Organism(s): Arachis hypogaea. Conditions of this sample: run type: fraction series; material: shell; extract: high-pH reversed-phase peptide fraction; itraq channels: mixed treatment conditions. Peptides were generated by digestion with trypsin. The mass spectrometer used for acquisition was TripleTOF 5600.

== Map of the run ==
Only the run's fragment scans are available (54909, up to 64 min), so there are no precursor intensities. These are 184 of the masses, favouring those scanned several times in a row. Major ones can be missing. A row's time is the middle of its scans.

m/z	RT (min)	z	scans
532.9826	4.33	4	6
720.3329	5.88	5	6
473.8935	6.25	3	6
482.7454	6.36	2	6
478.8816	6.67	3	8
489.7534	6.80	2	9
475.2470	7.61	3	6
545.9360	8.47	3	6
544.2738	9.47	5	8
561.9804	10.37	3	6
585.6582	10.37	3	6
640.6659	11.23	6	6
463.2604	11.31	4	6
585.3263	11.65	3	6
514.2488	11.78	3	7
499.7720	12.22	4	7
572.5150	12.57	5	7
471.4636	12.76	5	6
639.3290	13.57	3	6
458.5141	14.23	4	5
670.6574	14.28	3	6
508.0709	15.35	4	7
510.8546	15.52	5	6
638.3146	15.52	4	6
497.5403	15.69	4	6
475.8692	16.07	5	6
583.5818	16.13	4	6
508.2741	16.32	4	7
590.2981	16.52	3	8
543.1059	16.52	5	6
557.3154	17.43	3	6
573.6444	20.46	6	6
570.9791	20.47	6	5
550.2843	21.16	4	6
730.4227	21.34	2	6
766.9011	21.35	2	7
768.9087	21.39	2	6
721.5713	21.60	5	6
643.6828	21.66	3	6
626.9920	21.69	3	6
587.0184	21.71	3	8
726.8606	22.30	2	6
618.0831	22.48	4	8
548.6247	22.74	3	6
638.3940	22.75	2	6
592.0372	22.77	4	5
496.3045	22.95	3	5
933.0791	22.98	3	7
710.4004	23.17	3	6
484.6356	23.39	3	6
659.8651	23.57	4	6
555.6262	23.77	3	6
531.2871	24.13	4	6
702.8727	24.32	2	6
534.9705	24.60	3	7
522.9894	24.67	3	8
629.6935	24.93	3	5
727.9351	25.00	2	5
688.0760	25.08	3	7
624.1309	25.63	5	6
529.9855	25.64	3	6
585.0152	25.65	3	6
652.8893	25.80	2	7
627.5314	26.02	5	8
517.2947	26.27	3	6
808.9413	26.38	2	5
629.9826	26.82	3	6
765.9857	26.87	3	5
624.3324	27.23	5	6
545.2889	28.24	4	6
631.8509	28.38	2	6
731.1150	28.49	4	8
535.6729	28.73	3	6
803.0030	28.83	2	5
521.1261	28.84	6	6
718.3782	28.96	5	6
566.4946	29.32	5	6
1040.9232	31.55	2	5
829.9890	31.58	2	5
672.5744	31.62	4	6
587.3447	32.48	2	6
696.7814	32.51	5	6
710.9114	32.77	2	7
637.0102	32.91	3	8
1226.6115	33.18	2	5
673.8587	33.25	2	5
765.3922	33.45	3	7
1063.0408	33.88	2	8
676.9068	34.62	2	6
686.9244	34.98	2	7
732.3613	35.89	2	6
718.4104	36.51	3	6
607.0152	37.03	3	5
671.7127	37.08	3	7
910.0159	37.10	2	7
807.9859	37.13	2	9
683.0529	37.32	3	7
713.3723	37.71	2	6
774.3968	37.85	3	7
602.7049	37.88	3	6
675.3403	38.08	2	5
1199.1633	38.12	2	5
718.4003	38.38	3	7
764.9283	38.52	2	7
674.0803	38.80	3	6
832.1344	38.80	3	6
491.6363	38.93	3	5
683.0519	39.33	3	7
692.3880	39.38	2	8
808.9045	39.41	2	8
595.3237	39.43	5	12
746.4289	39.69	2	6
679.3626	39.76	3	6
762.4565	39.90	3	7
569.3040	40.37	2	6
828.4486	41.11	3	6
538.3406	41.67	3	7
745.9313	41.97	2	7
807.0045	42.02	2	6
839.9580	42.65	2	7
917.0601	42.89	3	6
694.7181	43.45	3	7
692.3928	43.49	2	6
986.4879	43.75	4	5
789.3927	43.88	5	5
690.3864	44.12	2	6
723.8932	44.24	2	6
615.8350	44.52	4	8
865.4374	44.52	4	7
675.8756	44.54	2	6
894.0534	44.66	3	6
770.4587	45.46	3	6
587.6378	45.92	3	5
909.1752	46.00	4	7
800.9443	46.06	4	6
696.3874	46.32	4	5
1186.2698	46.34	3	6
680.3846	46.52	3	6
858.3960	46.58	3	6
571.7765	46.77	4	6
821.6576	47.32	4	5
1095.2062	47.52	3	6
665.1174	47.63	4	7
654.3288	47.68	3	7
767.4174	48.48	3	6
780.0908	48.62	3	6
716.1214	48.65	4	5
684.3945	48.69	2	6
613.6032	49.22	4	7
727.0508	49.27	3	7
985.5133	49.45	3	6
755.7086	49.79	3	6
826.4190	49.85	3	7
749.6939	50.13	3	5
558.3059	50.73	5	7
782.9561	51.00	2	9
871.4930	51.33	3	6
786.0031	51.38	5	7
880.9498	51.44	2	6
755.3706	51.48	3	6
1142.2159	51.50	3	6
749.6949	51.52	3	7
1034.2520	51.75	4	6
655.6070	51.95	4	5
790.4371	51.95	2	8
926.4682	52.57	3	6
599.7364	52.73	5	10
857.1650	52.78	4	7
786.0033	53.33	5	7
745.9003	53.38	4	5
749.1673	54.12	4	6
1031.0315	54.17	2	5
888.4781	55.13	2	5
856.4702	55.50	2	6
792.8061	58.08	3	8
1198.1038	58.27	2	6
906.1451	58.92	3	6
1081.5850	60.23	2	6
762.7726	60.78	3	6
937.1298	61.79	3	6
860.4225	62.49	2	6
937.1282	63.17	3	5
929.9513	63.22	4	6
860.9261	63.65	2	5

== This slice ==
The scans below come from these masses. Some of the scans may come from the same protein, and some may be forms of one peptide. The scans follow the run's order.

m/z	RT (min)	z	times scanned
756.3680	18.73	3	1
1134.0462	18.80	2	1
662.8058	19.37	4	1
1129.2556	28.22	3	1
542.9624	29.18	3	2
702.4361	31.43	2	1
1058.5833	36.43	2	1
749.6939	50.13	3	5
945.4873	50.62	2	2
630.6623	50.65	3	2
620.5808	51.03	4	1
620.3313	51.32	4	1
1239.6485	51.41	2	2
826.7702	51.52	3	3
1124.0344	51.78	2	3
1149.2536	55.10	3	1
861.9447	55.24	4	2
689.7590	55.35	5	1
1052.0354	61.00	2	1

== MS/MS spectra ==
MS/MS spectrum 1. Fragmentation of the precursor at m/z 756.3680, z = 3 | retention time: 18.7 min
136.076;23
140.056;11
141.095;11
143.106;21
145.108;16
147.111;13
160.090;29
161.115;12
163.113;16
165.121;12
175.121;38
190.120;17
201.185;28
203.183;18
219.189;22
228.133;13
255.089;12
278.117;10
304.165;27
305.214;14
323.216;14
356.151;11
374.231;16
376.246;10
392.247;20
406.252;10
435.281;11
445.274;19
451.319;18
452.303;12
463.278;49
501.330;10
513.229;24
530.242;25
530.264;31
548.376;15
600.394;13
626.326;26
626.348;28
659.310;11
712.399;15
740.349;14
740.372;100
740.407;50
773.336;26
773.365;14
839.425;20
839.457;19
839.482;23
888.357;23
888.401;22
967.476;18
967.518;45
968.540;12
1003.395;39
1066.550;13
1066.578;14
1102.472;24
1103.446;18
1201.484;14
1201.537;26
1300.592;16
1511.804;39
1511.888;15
Leading candidate: [+304.2054]-SAYNVQVVVDDNEPEER
Posterior probability: 99%
Ion assignments: 175.121: y1 | 304.165: y2 | 530.264: y4 | 659.310: y5 | 773.336: y6 | 888.357: y7 | 1003.395: y8 | 1102.472: y9 | 1201.537: y10 | 1300.592: y11 | 392.247: b1 | 463.278: b2 | 626.348: b3 | 839.457: b5 | 967.518: b6 | 1066.578: b7 | 513.229: y4-NH3 | 445.274: b2-H2O | 435.281: a2 | 136.076: immonium Y | 305.214: tag ion

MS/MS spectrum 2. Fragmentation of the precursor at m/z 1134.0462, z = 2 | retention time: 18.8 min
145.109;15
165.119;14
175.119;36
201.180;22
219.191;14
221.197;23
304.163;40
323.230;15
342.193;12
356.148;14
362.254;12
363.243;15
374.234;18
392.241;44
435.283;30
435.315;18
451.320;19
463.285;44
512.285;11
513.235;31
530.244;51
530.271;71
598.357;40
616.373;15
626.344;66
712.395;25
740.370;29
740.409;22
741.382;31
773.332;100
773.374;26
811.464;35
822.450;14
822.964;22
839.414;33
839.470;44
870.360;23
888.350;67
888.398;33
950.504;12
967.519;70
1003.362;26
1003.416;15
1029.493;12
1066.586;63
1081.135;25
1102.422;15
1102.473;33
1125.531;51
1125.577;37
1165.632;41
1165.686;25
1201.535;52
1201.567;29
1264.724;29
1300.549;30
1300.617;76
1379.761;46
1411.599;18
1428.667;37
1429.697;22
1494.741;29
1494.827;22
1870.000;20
Same neutral mass as scan 1, at another charge and at about the same time. The peaks in common include that scan's b6, b7, y1, y2, y6, y9, y10 and y11.
Leading candidate: [+304.2054]-SAYNVQVVVDDNEPEER
Posterior probability: 99%
Ion assignments: 175.119: y1 | 304.163: y2 | 773.332: y6 | 1102.473: y9 | 1201.535: y10 | 1300.617: y11 | 1428.667: y12 | 392.241: b1 | 463.285: b2 | 626.344: b3 | 839.470: b5 | 967.519: b6 | 1066.586: b7 | 1165.632: b8 | 1264.724: b9 | 1379.761: b10 | 513.235: y4-NH3 | 870.360: y7-H2O | 950.504: b6-NH3 | 435.283: a2 | 598.357: a3 | 811.464: a5 | 1125.531: p-NH3++ | 356.148: int(EPE)

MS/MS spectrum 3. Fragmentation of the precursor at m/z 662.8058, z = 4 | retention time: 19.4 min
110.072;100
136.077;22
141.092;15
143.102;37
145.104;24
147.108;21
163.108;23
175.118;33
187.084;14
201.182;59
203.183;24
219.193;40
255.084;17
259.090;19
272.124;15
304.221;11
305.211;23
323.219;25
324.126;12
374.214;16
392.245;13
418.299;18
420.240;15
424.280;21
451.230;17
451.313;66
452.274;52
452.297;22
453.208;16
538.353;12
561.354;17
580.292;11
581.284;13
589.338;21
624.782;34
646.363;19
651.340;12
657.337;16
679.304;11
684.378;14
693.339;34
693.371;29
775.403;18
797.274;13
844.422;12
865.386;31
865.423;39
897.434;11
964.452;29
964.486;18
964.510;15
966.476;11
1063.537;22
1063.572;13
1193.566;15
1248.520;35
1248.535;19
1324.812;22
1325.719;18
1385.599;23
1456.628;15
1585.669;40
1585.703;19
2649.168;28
Leading candidate: [+304.2054]-FHGENEDDHAEVVGDLEFER
Posterior probability: 99%
Ion assignments: 175.118: y1 | 451.230: y3 | 964.486: y8 | 1063.537: y9 | 452.274: b1 | 589.338: b2 | 646.363: b3 | 775.403: b4 | 1248.535: b8 | 624.782: b8++ | 1385.599: b9 | 1456.628: b10 | 1585.669: b11 | 424.280: a1 | 561.354: a2 | 272.124: int(VGD) | 324.126: int(HGE) | 110.072: immonium H | 305.211: tag ion

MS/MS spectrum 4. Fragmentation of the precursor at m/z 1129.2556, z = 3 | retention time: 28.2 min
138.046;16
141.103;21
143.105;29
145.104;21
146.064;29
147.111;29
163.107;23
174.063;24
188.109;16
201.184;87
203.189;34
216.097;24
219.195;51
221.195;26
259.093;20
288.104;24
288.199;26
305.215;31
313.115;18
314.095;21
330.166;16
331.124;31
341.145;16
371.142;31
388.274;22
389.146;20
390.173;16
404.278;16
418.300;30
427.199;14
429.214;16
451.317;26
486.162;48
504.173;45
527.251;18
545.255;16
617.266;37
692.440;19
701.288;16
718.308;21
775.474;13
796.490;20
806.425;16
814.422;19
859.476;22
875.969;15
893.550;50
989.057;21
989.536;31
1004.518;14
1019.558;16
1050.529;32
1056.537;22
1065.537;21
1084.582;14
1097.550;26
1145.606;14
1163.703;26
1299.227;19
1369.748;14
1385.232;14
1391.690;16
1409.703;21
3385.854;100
Leading candidate: [+42.0106]-MNTDITASTK[+304.2054]PEYPVIDRNPPFTK[+304.2054]
Posterior probability: 90%
Ion assignments: 451.317: y1 | 796.490: y4 | 893.550: y5 | 1163.703: y7 | 989.057: y14++ | 1299.227: y17++ | 288.104: b2 | 389.146: b3 | 504.173: b4 | 617.266: b5 | 718.308: b6 | 1409.703: b10 | 371.142: b3-H2O | 486.162: b4-H2O | 701.288: b6-NH3 | 1391.690: b10-H2O | 146.064: a1 | 313.115: int(NTD-H2O) | 330.166: int(TDI) | 331.124: int(NTD) | 305.215: tag ion

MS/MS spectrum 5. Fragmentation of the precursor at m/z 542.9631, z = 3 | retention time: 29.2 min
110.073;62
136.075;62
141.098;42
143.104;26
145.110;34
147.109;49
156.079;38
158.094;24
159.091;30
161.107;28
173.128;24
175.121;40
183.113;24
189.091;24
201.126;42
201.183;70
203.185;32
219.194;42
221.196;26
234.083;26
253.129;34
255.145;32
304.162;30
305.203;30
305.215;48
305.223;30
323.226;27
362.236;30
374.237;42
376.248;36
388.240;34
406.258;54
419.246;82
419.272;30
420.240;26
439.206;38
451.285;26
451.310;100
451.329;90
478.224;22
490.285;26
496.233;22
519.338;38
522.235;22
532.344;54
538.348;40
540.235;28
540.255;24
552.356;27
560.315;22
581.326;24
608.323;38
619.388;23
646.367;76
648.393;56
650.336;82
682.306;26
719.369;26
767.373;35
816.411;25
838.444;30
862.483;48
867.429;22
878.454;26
Leading candidate: [+304.2054]-TIEVDLGSSFPR via the M+2 peak
Posterior probability: 99%
Ion assignments: 175.121: y1 | 419.246: y3 | 650.336: y6 | 878.454: y8 | 406.258: b1 | 519.338: b2 | 648.393: b3 | 862.483: b5 | 158.094: y1-NH3 | 255.145: y2-NH3 | 305.215: tag ion

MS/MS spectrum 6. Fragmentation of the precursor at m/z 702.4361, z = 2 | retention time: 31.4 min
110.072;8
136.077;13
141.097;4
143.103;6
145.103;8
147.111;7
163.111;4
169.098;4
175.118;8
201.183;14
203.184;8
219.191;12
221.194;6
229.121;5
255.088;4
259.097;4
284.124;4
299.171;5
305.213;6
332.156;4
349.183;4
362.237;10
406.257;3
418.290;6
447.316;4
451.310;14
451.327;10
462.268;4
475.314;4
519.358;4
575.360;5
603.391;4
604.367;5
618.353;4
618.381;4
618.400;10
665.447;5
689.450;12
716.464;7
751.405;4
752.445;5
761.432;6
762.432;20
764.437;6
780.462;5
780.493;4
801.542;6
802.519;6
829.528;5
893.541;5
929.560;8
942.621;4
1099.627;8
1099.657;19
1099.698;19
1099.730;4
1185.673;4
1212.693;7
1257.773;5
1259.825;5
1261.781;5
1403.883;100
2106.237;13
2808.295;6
Leading candidate: [+304.2054]-GIQIILISSR
Posterior probability: 90%
Ion assignments: 175.118: y1 | 349.183: y3 | 462.268: y4 | 575.360: y5 | 929.560: y8 | 362.237: b1 | 475.314: b2 | 716.464: b4 | 942.621: b6 | 332.156: y3-NH3 | 447.316: a2 | 1403.883: p | 305.213: tag ion

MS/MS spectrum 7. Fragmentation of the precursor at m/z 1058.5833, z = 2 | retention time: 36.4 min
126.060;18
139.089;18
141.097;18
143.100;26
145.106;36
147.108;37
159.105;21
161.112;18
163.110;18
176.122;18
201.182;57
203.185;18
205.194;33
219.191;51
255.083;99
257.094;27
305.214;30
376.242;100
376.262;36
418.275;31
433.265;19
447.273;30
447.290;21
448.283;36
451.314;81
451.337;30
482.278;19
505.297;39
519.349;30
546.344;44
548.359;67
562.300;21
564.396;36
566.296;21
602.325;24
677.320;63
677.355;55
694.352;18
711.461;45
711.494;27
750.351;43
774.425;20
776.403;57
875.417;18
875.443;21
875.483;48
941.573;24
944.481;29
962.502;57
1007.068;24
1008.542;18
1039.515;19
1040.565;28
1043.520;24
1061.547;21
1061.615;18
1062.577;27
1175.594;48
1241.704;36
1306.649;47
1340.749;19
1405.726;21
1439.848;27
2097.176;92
Leading candidate: [+304.2054]-AEGDVVSVNMVFLK[+304.2054]
Posterior probability: 99%
Ion assignments: 451.314: y1 | 564.396: y2 | 711.461: y3 | 941.573: y5 | 1241.704: y8 | 1439.848: y10 | 376.242: b1 | 776.403: b5 | 962.502: b7 | 1306.649: b10 | 1405.726: b11 | 944.481: b7-H2O

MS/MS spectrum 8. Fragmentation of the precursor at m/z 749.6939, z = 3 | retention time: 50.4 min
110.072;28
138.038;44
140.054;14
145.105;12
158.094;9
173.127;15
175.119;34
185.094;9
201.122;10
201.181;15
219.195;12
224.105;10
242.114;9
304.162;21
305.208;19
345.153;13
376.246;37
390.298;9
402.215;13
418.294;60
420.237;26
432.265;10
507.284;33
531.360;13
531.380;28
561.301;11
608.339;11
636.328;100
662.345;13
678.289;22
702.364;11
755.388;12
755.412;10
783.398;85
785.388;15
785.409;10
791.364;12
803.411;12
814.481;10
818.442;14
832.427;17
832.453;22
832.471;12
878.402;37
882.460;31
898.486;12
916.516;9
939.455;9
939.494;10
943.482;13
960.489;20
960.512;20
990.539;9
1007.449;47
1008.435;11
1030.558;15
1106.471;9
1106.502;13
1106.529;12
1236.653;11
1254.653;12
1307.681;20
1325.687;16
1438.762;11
Leading candidate: [+304.2054]-AMEFVGTTVESLNMEER
Posterior probability: 99%
Ion assignments: 175.119: y1 | 304.162: y2 | 678.289: y5 | 791.364: y6 | 878.402: y7 | 1007.449: y8 | 1106.502: y9 | 376.246: b1 | 507.284: b2 | 636.328: b3 | 783.398: b4 | 882.460: b5 | 939.494: b6 | 158.094: y1-NH3 | 608.339: a3 | 173.127: int(TV-CO) | 201.122: int(TV)

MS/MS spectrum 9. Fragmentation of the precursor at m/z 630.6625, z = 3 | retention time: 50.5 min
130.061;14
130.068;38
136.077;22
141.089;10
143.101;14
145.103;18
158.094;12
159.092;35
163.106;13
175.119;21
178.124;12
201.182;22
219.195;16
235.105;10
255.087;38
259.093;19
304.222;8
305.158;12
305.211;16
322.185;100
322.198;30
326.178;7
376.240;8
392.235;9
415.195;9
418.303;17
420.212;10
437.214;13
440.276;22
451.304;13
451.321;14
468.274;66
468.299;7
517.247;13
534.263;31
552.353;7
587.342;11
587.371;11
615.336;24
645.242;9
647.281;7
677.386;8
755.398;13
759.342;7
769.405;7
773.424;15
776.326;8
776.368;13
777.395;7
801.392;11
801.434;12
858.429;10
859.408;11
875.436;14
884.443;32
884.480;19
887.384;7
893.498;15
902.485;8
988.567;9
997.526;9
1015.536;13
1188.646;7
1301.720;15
Leading candidate: [+304.2054]-YFWTLVNQPN[+0.9840]FR
Posterior probability: 99%
Ion assignments: 175.119: y1 | 322.185: y2 | 437.214: y3 | 534.263: y4 | 776.368: y6 | 875.436: y7 | 468.274: b1 | 615.336: b2 | 801.434: b3 | 902.485: b4 | 1015.536: b5 | 158.094: y1-NH3 | 305.158: y2-NH3 | 517.247: y4-NH3 | 759.342: y6-NH3 | 997.526: b5-H2O | 440.276: a1 | 587.342: a2 | 773.424: a3 | 136.077: immonium Y | 159.092: immonium W | 305.211: tag ion

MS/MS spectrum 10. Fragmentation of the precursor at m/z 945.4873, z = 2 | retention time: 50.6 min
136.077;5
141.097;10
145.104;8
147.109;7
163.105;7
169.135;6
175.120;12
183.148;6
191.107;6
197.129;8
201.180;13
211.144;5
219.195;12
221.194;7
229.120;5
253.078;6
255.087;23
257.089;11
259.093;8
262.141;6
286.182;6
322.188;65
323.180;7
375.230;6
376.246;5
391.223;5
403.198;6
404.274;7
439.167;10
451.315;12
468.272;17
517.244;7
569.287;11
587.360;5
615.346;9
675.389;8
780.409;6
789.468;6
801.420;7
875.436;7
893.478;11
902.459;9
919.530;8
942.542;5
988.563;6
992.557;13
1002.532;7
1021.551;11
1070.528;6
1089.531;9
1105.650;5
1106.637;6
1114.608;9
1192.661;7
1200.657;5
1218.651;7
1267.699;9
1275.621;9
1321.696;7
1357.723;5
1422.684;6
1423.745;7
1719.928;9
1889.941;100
The same neutral mass as scan 9, at another charge and at about the same time. Shared peaks include scan 9's b1, b2, b3, y1, y2 and y7.
Leading candidate: [+304.2054]-YFWTLVNQPN[+0.9840]FR
Posterior probability: 95%
Ion assignments: 175.120: y1 | 322.188: y2 | 875.436: y7 | 468.272: b1 | 615.346: b2 | 801.420: b3 | 902.459: b4 | 1114.608: b6 | 517.244: y4-NH3 | 587.360: a2 | 136.077: immonium Y

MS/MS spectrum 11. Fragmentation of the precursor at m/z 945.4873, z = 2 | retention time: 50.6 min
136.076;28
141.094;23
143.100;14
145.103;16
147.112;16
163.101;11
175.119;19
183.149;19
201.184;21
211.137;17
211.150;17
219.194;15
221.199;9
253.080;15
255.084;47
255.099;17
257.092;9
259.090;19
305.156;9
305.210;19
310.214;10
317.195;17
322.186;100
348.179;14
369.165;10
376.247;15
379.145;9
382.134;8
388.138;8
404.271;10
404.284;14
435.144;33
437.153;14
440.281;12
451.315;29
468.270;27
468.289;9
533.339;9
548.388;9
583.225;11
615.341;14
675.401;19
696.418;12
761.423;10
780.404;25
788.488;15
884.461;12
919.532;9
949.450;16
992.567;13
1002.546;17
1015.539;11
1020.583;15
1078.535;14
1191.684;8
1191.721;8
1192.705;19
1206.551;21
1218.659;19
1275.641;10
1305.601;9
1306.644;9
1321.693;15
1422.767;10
The same precursor as scan 10 and at about the same time. Recurring here: that scan's b1, b2, y1 and y2.
Leading candidate: [+304.2054]-YFWTLVNQPN[+0.9840]FR
Posterior probability: 65%
Ion assignments: 175.119: y1 | 322.186: y2 | 1275.641: y10 | 468.270: b1 | 615.341: b2 | 1015.539: b5 | 305.156: y2-NH3 | 884.461: b4-H2O | 440.281: a1 | 136.076: immonium Y | 305.210: tag ion

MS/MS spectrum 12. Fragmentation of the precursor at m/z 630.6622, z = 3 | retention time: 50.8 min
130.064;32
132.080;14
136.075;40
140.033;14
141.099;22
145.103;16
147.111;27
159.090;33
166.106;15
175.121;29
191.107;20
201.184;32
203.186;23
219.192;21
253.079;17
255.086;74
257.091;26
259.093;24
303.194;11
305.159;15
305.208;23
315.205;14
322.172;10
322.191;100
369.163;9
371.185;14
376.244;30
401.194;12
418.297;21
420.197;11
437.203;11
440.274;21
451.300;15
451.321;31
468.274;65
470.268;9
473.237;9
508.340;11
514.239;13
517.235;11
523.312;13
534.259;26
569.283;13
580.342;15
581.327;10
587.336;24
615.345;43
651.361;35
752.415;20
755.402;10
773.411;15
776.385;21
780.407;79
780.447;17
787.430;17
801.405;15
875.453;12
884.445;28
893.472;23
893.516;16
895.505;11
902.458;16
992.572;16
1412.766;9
Same precursor as scan 9 and at about the same time. Recurring here: that scan's b1, b2, y1, y2, y4 and y7.
Leading candidate: [+304.2054]-YFWTLVNQPN[+0.9840]FR
Posterior probability: 99%
Ion assignments: 175.121: y1 | 322.191: y2 | 534.259: y4 | 875.453: y7 | 468.274: b1 | 615.345: b2 | 902.458: b4 | 305.159: y2-NH3 | 517.235: y4-NH3 | 884.445: b4-H2O | 440.274: a1 | 136.075: immonium Y | 159.090: immonium W

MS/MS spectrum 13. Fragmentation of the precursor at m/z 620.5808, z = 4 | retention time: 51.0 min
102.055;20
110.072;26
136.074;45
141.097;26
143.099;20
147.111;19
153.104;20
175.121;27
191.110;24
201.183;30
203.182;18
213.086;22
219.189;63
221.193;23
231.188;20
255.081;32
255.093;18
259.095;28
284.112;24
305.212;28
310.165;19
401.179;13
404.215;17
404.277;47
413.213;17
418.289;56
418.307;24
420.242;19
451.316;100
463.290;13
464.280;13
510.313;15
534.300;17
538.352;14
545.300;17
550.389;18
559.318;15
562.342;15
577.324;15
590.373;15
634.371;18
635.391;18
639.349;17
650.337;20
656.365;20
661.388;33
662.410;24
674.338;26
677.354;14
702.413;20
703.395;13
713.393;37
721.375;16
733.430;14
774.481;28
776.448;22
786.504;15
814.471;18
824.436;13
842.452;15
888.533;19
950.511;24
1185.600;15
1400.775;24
Leading candidate: [+304.2054]-IWGILGDQYSSIQGPPSSIR via the M+1 peak
Posterior probability: 85%
Ion assignments: 175.121: y1 | 559.318: y5 | 656.365: y6 | 713.393: y7 | 418.289: b1 | 661.388: b3 | 774.481: b4 | 639.349: y6-NH3 | 824.436: y8-NH3 | 136.074: immonium Y | 305.212: tag ion

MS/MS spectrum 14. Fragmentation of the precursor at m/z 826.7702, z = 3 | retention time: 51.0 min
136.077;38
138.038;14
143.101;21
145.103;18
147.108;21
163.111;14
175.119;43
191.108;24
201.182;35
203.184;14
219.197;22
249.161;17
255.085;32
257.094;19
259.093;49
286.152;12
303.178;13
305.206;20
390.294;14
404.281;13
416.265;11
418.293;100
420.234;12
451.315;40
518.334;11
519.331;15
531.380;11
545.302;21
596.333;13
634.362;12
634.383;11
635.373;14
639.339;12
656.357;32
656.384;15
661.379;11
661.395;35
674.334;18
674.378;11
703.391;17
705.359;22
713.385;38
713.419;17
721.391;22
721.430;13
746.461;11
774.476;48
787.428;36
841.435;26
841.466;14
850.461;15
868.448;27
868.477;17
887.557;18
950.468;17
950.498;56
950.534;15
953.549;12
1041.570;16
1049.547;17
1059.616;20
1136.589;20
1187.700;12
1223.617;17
Leading candidate: [+304.2054]-IWGILGDQYSSIQGPPSSIR
Posterior probability: 99%
Ion assignments: 175.119: y1 | 656.384: y6 | 713.385: y7 | 841.466: y8 | 1041.570: y10 | 418.293: b1 | 661.395: b3 | 774.476: b4 | 887.557: b5 | 1059.616: b7 | 639.339: y6-NH3 | 136.077: immonium Y
Likely co-fragmented peptide: [+304.2054]-LTDSFLDGTSSVYLEELQR, charge 3, m/z 826.42; its peaks: 303.178: y2 | 545.302: y4 | 787.428: y6 | 950.498: y7 | 1136.589: y9 | 1223.617: y10

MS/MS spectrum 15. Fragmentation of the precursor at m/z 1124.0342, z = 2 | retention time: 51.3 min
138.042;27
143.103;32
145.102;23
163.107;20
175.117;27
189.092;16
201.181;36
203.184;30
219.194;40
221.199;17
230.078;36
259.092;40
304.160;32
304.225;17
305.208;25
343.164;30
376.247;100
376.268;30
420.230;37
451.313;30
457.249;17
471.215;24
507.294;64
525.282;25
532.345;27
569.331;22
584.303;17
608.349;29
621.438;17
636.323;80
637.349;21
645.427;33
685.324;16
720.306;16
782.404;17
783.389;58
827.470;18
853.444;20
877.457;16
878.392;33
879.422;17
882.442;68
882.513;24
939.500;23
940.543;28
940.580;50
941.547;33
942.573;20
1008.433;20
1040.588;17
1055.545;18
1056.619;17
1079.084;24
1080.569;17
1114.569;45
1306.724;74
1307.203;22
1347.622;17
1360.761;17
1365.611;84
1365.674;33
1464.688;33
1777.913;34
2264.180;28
The same neutral mass as scan 8, in a different charge state. Recurring here: scan 8's b1, b2, b3, b4, b6, y1, y2 and y7.
Leading candidate: [+304.2054]-AMEFVGTTVESLNMEER
Posterior probability: 99%
Ion assignments: 175.117: y1 | 304.160: y2 | 878.392: y7 | 1365.611: y12 | 1464.688: y13 | 376.247: b1 | 507.294: b2 | 636.323: b3 | 783.389: b4 | 939.500: b6 | 1347.622: y12-H2O | 608.349: a3 | 305.208: tag ion

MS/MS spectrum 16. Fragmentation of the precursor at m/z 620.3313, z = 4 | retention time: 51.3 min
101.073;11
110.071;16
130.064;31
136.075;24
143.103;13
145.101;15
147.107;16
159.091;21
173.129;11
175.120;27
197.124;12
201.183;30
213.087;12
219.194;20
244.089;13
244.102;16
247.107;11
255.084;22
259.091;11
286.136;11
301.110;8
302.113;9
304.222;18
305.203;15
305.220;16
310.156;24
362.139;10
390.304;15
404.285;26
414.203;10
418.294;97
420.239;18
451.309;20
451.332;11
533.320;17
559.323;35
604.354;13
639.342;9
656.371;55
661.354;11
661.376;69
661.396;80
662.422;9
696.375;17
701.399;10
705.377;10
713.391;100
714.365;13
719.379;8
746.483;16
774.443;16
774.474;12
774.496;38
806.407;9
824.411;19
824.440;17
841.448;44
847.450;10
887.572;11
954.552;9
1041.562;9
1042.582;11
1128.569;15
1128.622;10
The same neutral mass as scan 14, in a different charge state and at about the same time. The peaks in common include that scan's b3, b4, b5, y1, y6, y7, y8 and y10.
Leading candidate: [+304.2054]-IWGILGDQYSSIQGPPSSIR
Posterior probability: 99%
Ion assignments: 175.120: y1 | 559.323: y5 | 656.371: y6 | 713.391: y7 | 841.448: y8 | 954.552: y9 | 1041.562: y10 | 1128.622: y11 | 418.294: b1 | 661.396: b3 | 774.474: b4 | 887.572: b5 | 639.342: y6-NH3 | 696.375: y7-NH3 | 824.440: y8-NH3 | 390.304: a1 | 746.483: a4 | 286.136: int(LGD) | 136.075: immonium Y | 159.091: immonium W

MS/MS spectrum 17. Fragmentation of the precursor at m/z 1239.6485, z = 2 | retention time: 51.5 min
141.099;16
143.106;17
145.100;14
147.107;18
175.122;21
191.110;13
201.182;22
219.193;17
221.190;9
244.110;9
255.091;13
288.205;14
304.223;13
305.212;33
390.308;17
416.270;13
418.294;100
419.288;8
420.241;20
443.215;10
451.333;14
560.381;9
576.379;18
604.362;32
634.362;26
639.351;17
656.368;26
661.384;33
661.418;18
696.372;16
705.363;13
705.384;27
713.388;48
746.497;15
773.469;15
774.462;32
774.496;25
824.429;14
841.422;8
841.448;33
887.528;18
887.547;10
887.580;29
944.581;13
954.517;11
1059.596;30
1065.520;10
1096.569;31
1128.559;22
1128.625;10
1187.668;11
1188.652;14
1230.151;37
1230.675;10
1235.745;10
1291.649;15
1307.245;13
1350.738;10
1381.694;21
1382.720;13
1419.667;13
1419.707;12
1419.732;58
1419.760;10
Same neutral mass as scan 14, at another charge. The peaks in common include scan 14's b1, b7, y1, y7 and y8.
Leading candidate: [+304.2054]-IWGILGDQYSSIQGPPSSIR
Posterior probability: 99%
Ion assignments: 175.122: y1 | 288.205: y2 | 656.368: y6 | 713.388: y7 | 841.448: y8 | 1291.649: y12 | 1419.732: y13 | 418.294: b1 | 774.496: b4 | 887.580: b5 | 944.581: b6 | 1059.596: b7 | 1187.668: b8 | 1350.738: b9 | 639.351: y6-NH3 | 696.372: y7-NH3 | 824.429: y8-NH3 | 1419.760: b10-H2O | 390.308: a1 | 576.379: a2 | 1230.675: p-H2O++ | 305.212: tag ion

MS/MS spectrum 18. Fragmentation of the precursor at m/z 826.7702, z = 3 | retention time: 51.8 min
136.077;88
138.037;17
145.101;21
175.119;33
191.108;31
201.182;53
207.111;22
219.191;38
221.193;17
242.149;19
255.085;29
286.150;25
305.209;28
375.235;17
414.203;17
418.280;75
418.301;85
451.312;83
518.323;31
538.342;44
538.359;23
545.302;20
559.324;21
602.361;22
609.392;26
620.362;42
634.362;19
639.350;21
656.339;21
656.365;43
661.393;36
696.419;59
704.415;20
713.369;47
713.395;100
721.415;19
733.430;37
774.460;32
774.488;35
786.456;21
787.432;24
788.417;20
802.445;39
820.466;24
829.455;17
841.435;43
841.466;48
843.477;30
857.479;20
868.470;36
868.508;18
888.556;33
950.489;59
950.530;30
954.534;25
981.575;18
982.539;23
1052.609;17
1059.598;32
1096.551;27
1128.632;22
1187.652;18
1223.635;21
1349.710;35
Same precursor as scan 14. Recurring here: scan 14's b1, b3, b4, b7, y1, y7 and y8.
Leading candidate: [+304.2054]-IWGILGDQYSSIQGPPSSIR
Posterior probability: 99%
Ion assignments: 175.119: y1 | 375.235: y3 | 559.324: y5 | 656.365: y6 | 713.395: y7 | 841.466: y8 | 954.534: y9 | 418.301: b1 | 661.393: b3 | 774.488: b4 | 1059.598: b7 | 1187.652: b8 | 639.350: y6-NH3 | 136.077: immonium Y

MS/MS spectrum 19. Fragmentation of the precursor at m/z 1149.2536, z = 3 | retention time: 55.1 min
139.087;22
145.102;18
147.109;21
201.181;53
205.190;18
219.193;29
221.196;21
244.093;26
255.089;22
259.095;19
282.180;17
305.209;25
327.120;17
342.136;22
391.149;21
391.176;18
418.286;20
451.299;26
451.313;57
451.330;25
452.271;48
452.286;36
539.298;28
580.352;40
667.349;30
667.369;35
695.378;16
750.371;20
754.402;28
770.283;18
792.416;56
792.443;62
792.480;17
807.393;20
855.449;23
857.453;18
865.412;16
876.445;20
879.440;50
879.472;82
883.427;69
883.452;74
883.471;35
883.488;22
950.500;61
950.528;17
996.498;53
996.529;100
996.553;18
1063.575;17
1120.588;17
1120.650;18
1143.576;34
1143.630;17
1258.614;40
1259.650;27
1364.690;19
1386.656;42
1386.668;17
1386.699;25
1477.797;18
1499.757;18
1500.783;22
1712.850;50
Leading candidate: [+304.2054]-FSQSEIFDQLNVGVVLDEGLASPDEK[+304.2054] via the M+1 peak
Posterior probability: 80%
Close rivals: [+304.2054]-FSQSEIFDQLN[+0.9840]VGVVLDEGLASPDEK[+304.2054] (20%)
The 1 Da shift has two readings: isotope or deamidation.
Ion assignments (first sequence): 451.313: y1 | 580.352: y2 | 695.378: y3 | 792.443: y4 | 879.472: y5 | 950.500: y6 | 1063.575: y7 | 1364.690: y10 | 1477.797: y11 | 452.286: b1 | 667.369: b3 | 754.402: b4 | 883.452: b5 | 996.529: b6 | 1143.576: b7 | 1258.614: b8 | 1386.699: b9 | 1499.757: b10 | 1712.850: b12 | 855.449: a5 | 244.093: int(DQ) | 305.209: tag ion

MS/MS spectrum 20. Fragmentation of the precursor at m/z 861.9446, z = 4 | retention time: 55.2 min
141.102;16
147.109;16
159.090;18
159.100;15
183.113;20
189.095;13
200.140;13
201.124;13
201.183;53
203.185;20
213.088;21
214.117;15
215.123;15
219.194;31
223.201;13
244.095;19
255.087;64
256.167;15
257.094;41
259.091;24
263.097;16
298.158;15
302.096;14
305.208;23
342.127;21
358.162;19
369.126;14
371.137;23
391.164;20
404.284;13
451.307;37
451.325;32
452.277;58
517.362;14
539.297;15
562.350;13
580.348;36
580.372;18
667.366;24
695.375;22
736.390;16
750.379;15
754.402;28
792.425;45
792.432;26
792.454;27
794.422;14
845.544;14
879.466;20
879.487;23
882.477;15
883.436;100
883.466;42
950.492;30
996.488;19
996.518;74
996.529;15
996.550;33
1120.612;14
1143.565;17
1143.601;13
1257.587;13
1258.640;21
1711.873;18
Leading candidate: [+304.2054]-FSQSEIFDQLNVGVVLDEGLASPDEK[+304.2054]
Posterior probability: 99%
Ion assignments: 451.325: y1 | 580.372: y2 | 695.375: y3 | 792.432: y4 | 879.466: y5 | 950.492: y6 | 1120.612: y8 | 452.277: b1 | 667.366: b3 | 754.402: b4 | 883.436: b5 | 996.529: b6 | 1143.601: b7 | 1258.640: b8 | 562.350: y2-H2O | 736.390: b4-H2O | 256.167: int(VGV) | 302.096: int(DEG) | 342.127: int(PDE) | 358.162: int(LDE)

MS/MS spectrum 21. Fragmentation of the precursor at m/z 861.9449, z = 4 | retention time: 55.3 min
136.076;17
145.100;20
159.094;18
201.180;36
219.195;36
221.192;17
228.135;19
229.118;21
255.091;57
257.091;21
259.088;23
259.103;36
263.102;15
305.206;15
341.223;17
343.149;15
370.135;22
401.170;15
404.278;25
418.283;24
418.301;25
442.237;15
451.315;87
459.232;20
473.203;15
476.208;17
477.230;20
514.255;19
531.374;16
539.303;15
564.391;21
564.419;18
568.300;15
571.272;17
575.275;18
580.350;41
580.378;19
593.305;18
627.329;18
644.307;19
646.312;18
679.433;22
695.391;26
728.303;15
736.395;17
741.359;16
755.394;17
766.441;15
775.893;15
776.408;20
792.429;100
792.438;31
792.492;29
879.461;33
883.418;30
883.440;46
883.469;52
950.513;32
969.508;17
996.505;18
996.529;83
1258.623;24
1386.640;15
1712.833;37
Same precursor as scan 20 and at about the same time. The peaks in common include that scan's b5, b6, b8, y1, y3, y4, y5 and y6.
Leading candidate: [+304.2054]-FSQSEIFDQLNVGVVLDEGLASPDEK[+304.2054]
Posterior probability: 90%
Ion assignments: 451.315: y1 | 580.350: y2 | 695.391: y3 | 792.438: y4 | 879.461: y5 | 950.513: y6 | 539.303: b2 | 883.440: b5 | 996.529: b6 | 1258.623: b8 | 736.395: b4-H2O | 477.230: int(SEIF)

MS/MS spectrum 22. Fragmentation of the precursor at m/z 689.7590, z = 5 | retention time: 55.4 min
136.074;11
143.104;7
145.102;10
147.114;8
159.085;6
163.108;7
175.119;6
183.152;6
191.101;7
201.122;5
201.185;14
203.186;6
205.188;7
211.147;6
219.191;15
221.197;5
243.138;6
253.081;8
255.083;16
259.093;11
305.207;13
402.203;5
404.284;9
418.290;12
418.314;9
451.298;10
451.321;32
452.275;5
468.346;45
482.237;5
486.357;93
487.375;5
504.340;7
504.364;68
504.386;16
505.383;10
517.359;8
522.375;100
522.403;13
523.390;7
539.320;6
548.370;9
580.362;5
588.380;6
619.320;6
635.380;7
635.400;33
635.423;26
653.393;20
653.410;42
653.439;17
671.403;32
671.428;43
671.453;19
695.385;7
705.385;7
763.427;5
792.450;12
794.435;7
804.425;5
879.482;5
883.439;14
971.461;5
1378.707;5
Same neutral mass as scan 21, at another charge and at about the same time. Shared peaks include scan 21's b5, y1, y2, y3 and y4.
Leading candidate: [+304.2054]-FSQSEIFDQLNVGVVLDEGLASPDEK[+304.2054]
Posterior probability: 90%
Ion assignments: 451.321: y1 | 580.362: y2 | 695.385: y3 | 792.450: y4 | 879.482: y5 | 452.275: b1 | 539.320: b2 | 883.439: b5

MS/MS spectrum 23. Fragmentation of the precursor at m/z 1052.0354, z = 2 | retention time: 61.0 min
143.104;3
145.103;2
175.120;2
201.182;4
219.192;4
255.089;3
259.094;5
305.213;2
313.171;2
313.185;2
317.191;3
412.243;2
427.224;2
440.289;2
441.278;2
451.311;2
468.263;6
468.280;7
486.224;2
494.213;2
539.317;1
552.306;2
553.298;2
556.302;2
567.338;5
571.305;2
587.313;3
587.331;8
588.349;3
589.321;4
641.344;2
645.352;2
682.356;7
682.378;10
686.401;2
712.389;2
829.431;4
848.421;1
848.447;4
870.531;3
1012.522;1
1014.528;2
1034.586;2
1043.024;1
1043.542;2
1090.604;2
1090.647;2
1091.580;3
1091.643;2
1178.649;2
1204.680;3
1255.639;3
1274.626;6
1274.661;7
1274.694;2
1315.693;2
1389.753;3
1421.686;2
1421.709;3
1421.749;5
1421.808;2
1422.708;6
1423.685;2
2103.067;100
Leading candidate: [+304.2054]-YVDFPITDILQMMGR
Posterior probability: 99%
Ion assignments: 175.120: y1 | 494.213: y4 | 848.447: y7 | 1274.661: y11 | 1421.709: y12 | 468.280: b1 | 567.338: b2 | 682.378: b3 | 829.431: b4 | 1255.639: b8 | 440.289: a1 | 1043.024: p-H2O++ | 1043.542: p-NH3++ | 2103.067: p | 305.213: tag ion

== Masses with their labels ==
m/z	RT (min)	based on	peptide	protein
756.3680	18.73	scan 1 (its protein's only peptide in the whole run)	[+304.2054]-SAYNVQVVVDDNEPEER	30S ribosomal protein S21 (A0A445CU76) (rests on one peptide)
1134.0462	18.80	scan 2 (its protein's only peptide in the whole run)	[+304.2054]-SAYNVQVVVDDNEPEER	30S ribosomal protein S21 (A0A445CU76) (rests on one peptide)
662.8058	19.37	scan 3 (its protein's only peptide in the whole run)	[+304.2054]-FHGENEDDHAEVVGDLEFER	Protein phosphatase 1 regulatory subunit 7 (A0A444Y766) (rests on one peptide)
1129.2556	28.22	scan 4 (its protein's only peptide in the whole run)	[+42.0106]-MNTDITASTK[+304.2054]PEYPVIDRNPPFTK[+304.2054]	NADH-ubiquinone oxidoreductase 21kDa subunit N-terminal domain-containing protein (A0A444ZD95) (rests on one peptide)
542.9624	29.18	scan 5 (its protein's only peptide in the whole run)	[+304.2054]-TIEVDLGSSFPR via the M+2 peak	red chlorophyll catabolite reductase (A0A444YFJ2) (rests on one peptide)
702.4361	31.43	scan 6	[+304.2054]-GIQIILISSR	Acid phosphatase (A0A444XQR4)
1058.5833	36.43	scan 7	[+304.2054]-AEGDVVSVNMVFLK[+304.2054]	N-acyl-aliphatic-L-amino acid amidohydrolase (A0A445DF26)
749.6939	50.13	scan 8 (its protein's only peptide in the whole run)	[+304.2054]-AMEFVGTTVESLNMEER	Aconitase/3-isopropylmalate dehydratase large subunit alpha/beta/alpha domain-containing protein (A0A445C252) (rests on one peptide)
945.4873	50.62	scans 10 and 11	[+304.2054]-YFWTLVNQPN[+0.9840]FR	a variant or close relative of Elongation factor 1-gamma (A0A444XX41)
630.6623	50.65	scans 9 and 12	[+304.2054]-YFWTLVNQPN[+0.9840]FR	a variant or close relative of Elongation factor 1-gamma (A0A444XX41)
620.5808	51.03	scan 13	[+304.2054]-IWGILGDQYSSIQGPPSSIR via the M+1 peak	Acid phosphatase (A0A444XQR4)
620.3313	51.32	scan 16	[+304.2054]-IWGILGDQYSSIQGPPSSIR	Acid phosphatase (A0A444XQR4)
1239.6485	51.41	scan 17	[+304.2054]-IWGILGDQYSSIQGPPSSIR	Acid phosphatase (A0A444XQR4)
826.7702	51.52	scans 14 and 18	[+304.2054]-IWGILGDQYSSIQGPPSSIR	Acid phosphatase (A0A444XQR4)
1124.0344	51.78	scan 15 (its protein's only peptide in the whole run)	[+304.2054]-AMEFVGTTVESLNMEER	Aconitase/3-isopropylmalate dehydratase large subunit alpha/beta/alpha domain-containing protein (A0A445C252) (rests on one peptide)
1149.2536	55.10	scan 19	[+304.2054]-FSQSEIFDQLNVGVVLDEGLASPDEK[+304.2054] via the M+1 peak (uncertain)	N-acyl-aliphatic-L-amino acid amidohydrolase (A0A445DF26)
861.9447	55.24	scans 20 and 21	[+304.2054]-FSQSEIFDQLNVGVVLDEGLASPDEK[+304.2054]	N-acyl-aliphatic-L-amino acid amidohydrolase (A0A445DF26)
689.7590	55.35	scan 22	[+304.2054]-FSQSEIFDQLNVGVVLDEGLASPDEK[+304.2054]	N-acyl-aliphatic-L-amino acid amidohydrolase (A0A445DF26)
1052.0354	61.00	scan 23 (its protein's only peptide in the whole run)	[+304.2054]-YVDFPITDILQMMGR	RNA helicase (A0A444X7M2) (rests on one peptide)

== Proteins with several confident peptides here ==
- Scans 6, 13, 14, 16, 17 and 18: 2 peptides of Acid phosphatase (Ahy_B09g098232, A0A444XQR4). These scans cover residues 162-171 and 224-243 of its 255 residues.
- Scans 7, 19, 20, 21 and 22: 2 peptides of N-acyl-aliphatic-L-amino acid amidohydrolase (Ahy_A04g018980, A0A445DF26). These scans cover residues 185-210 and 270-283 of its 456 residues.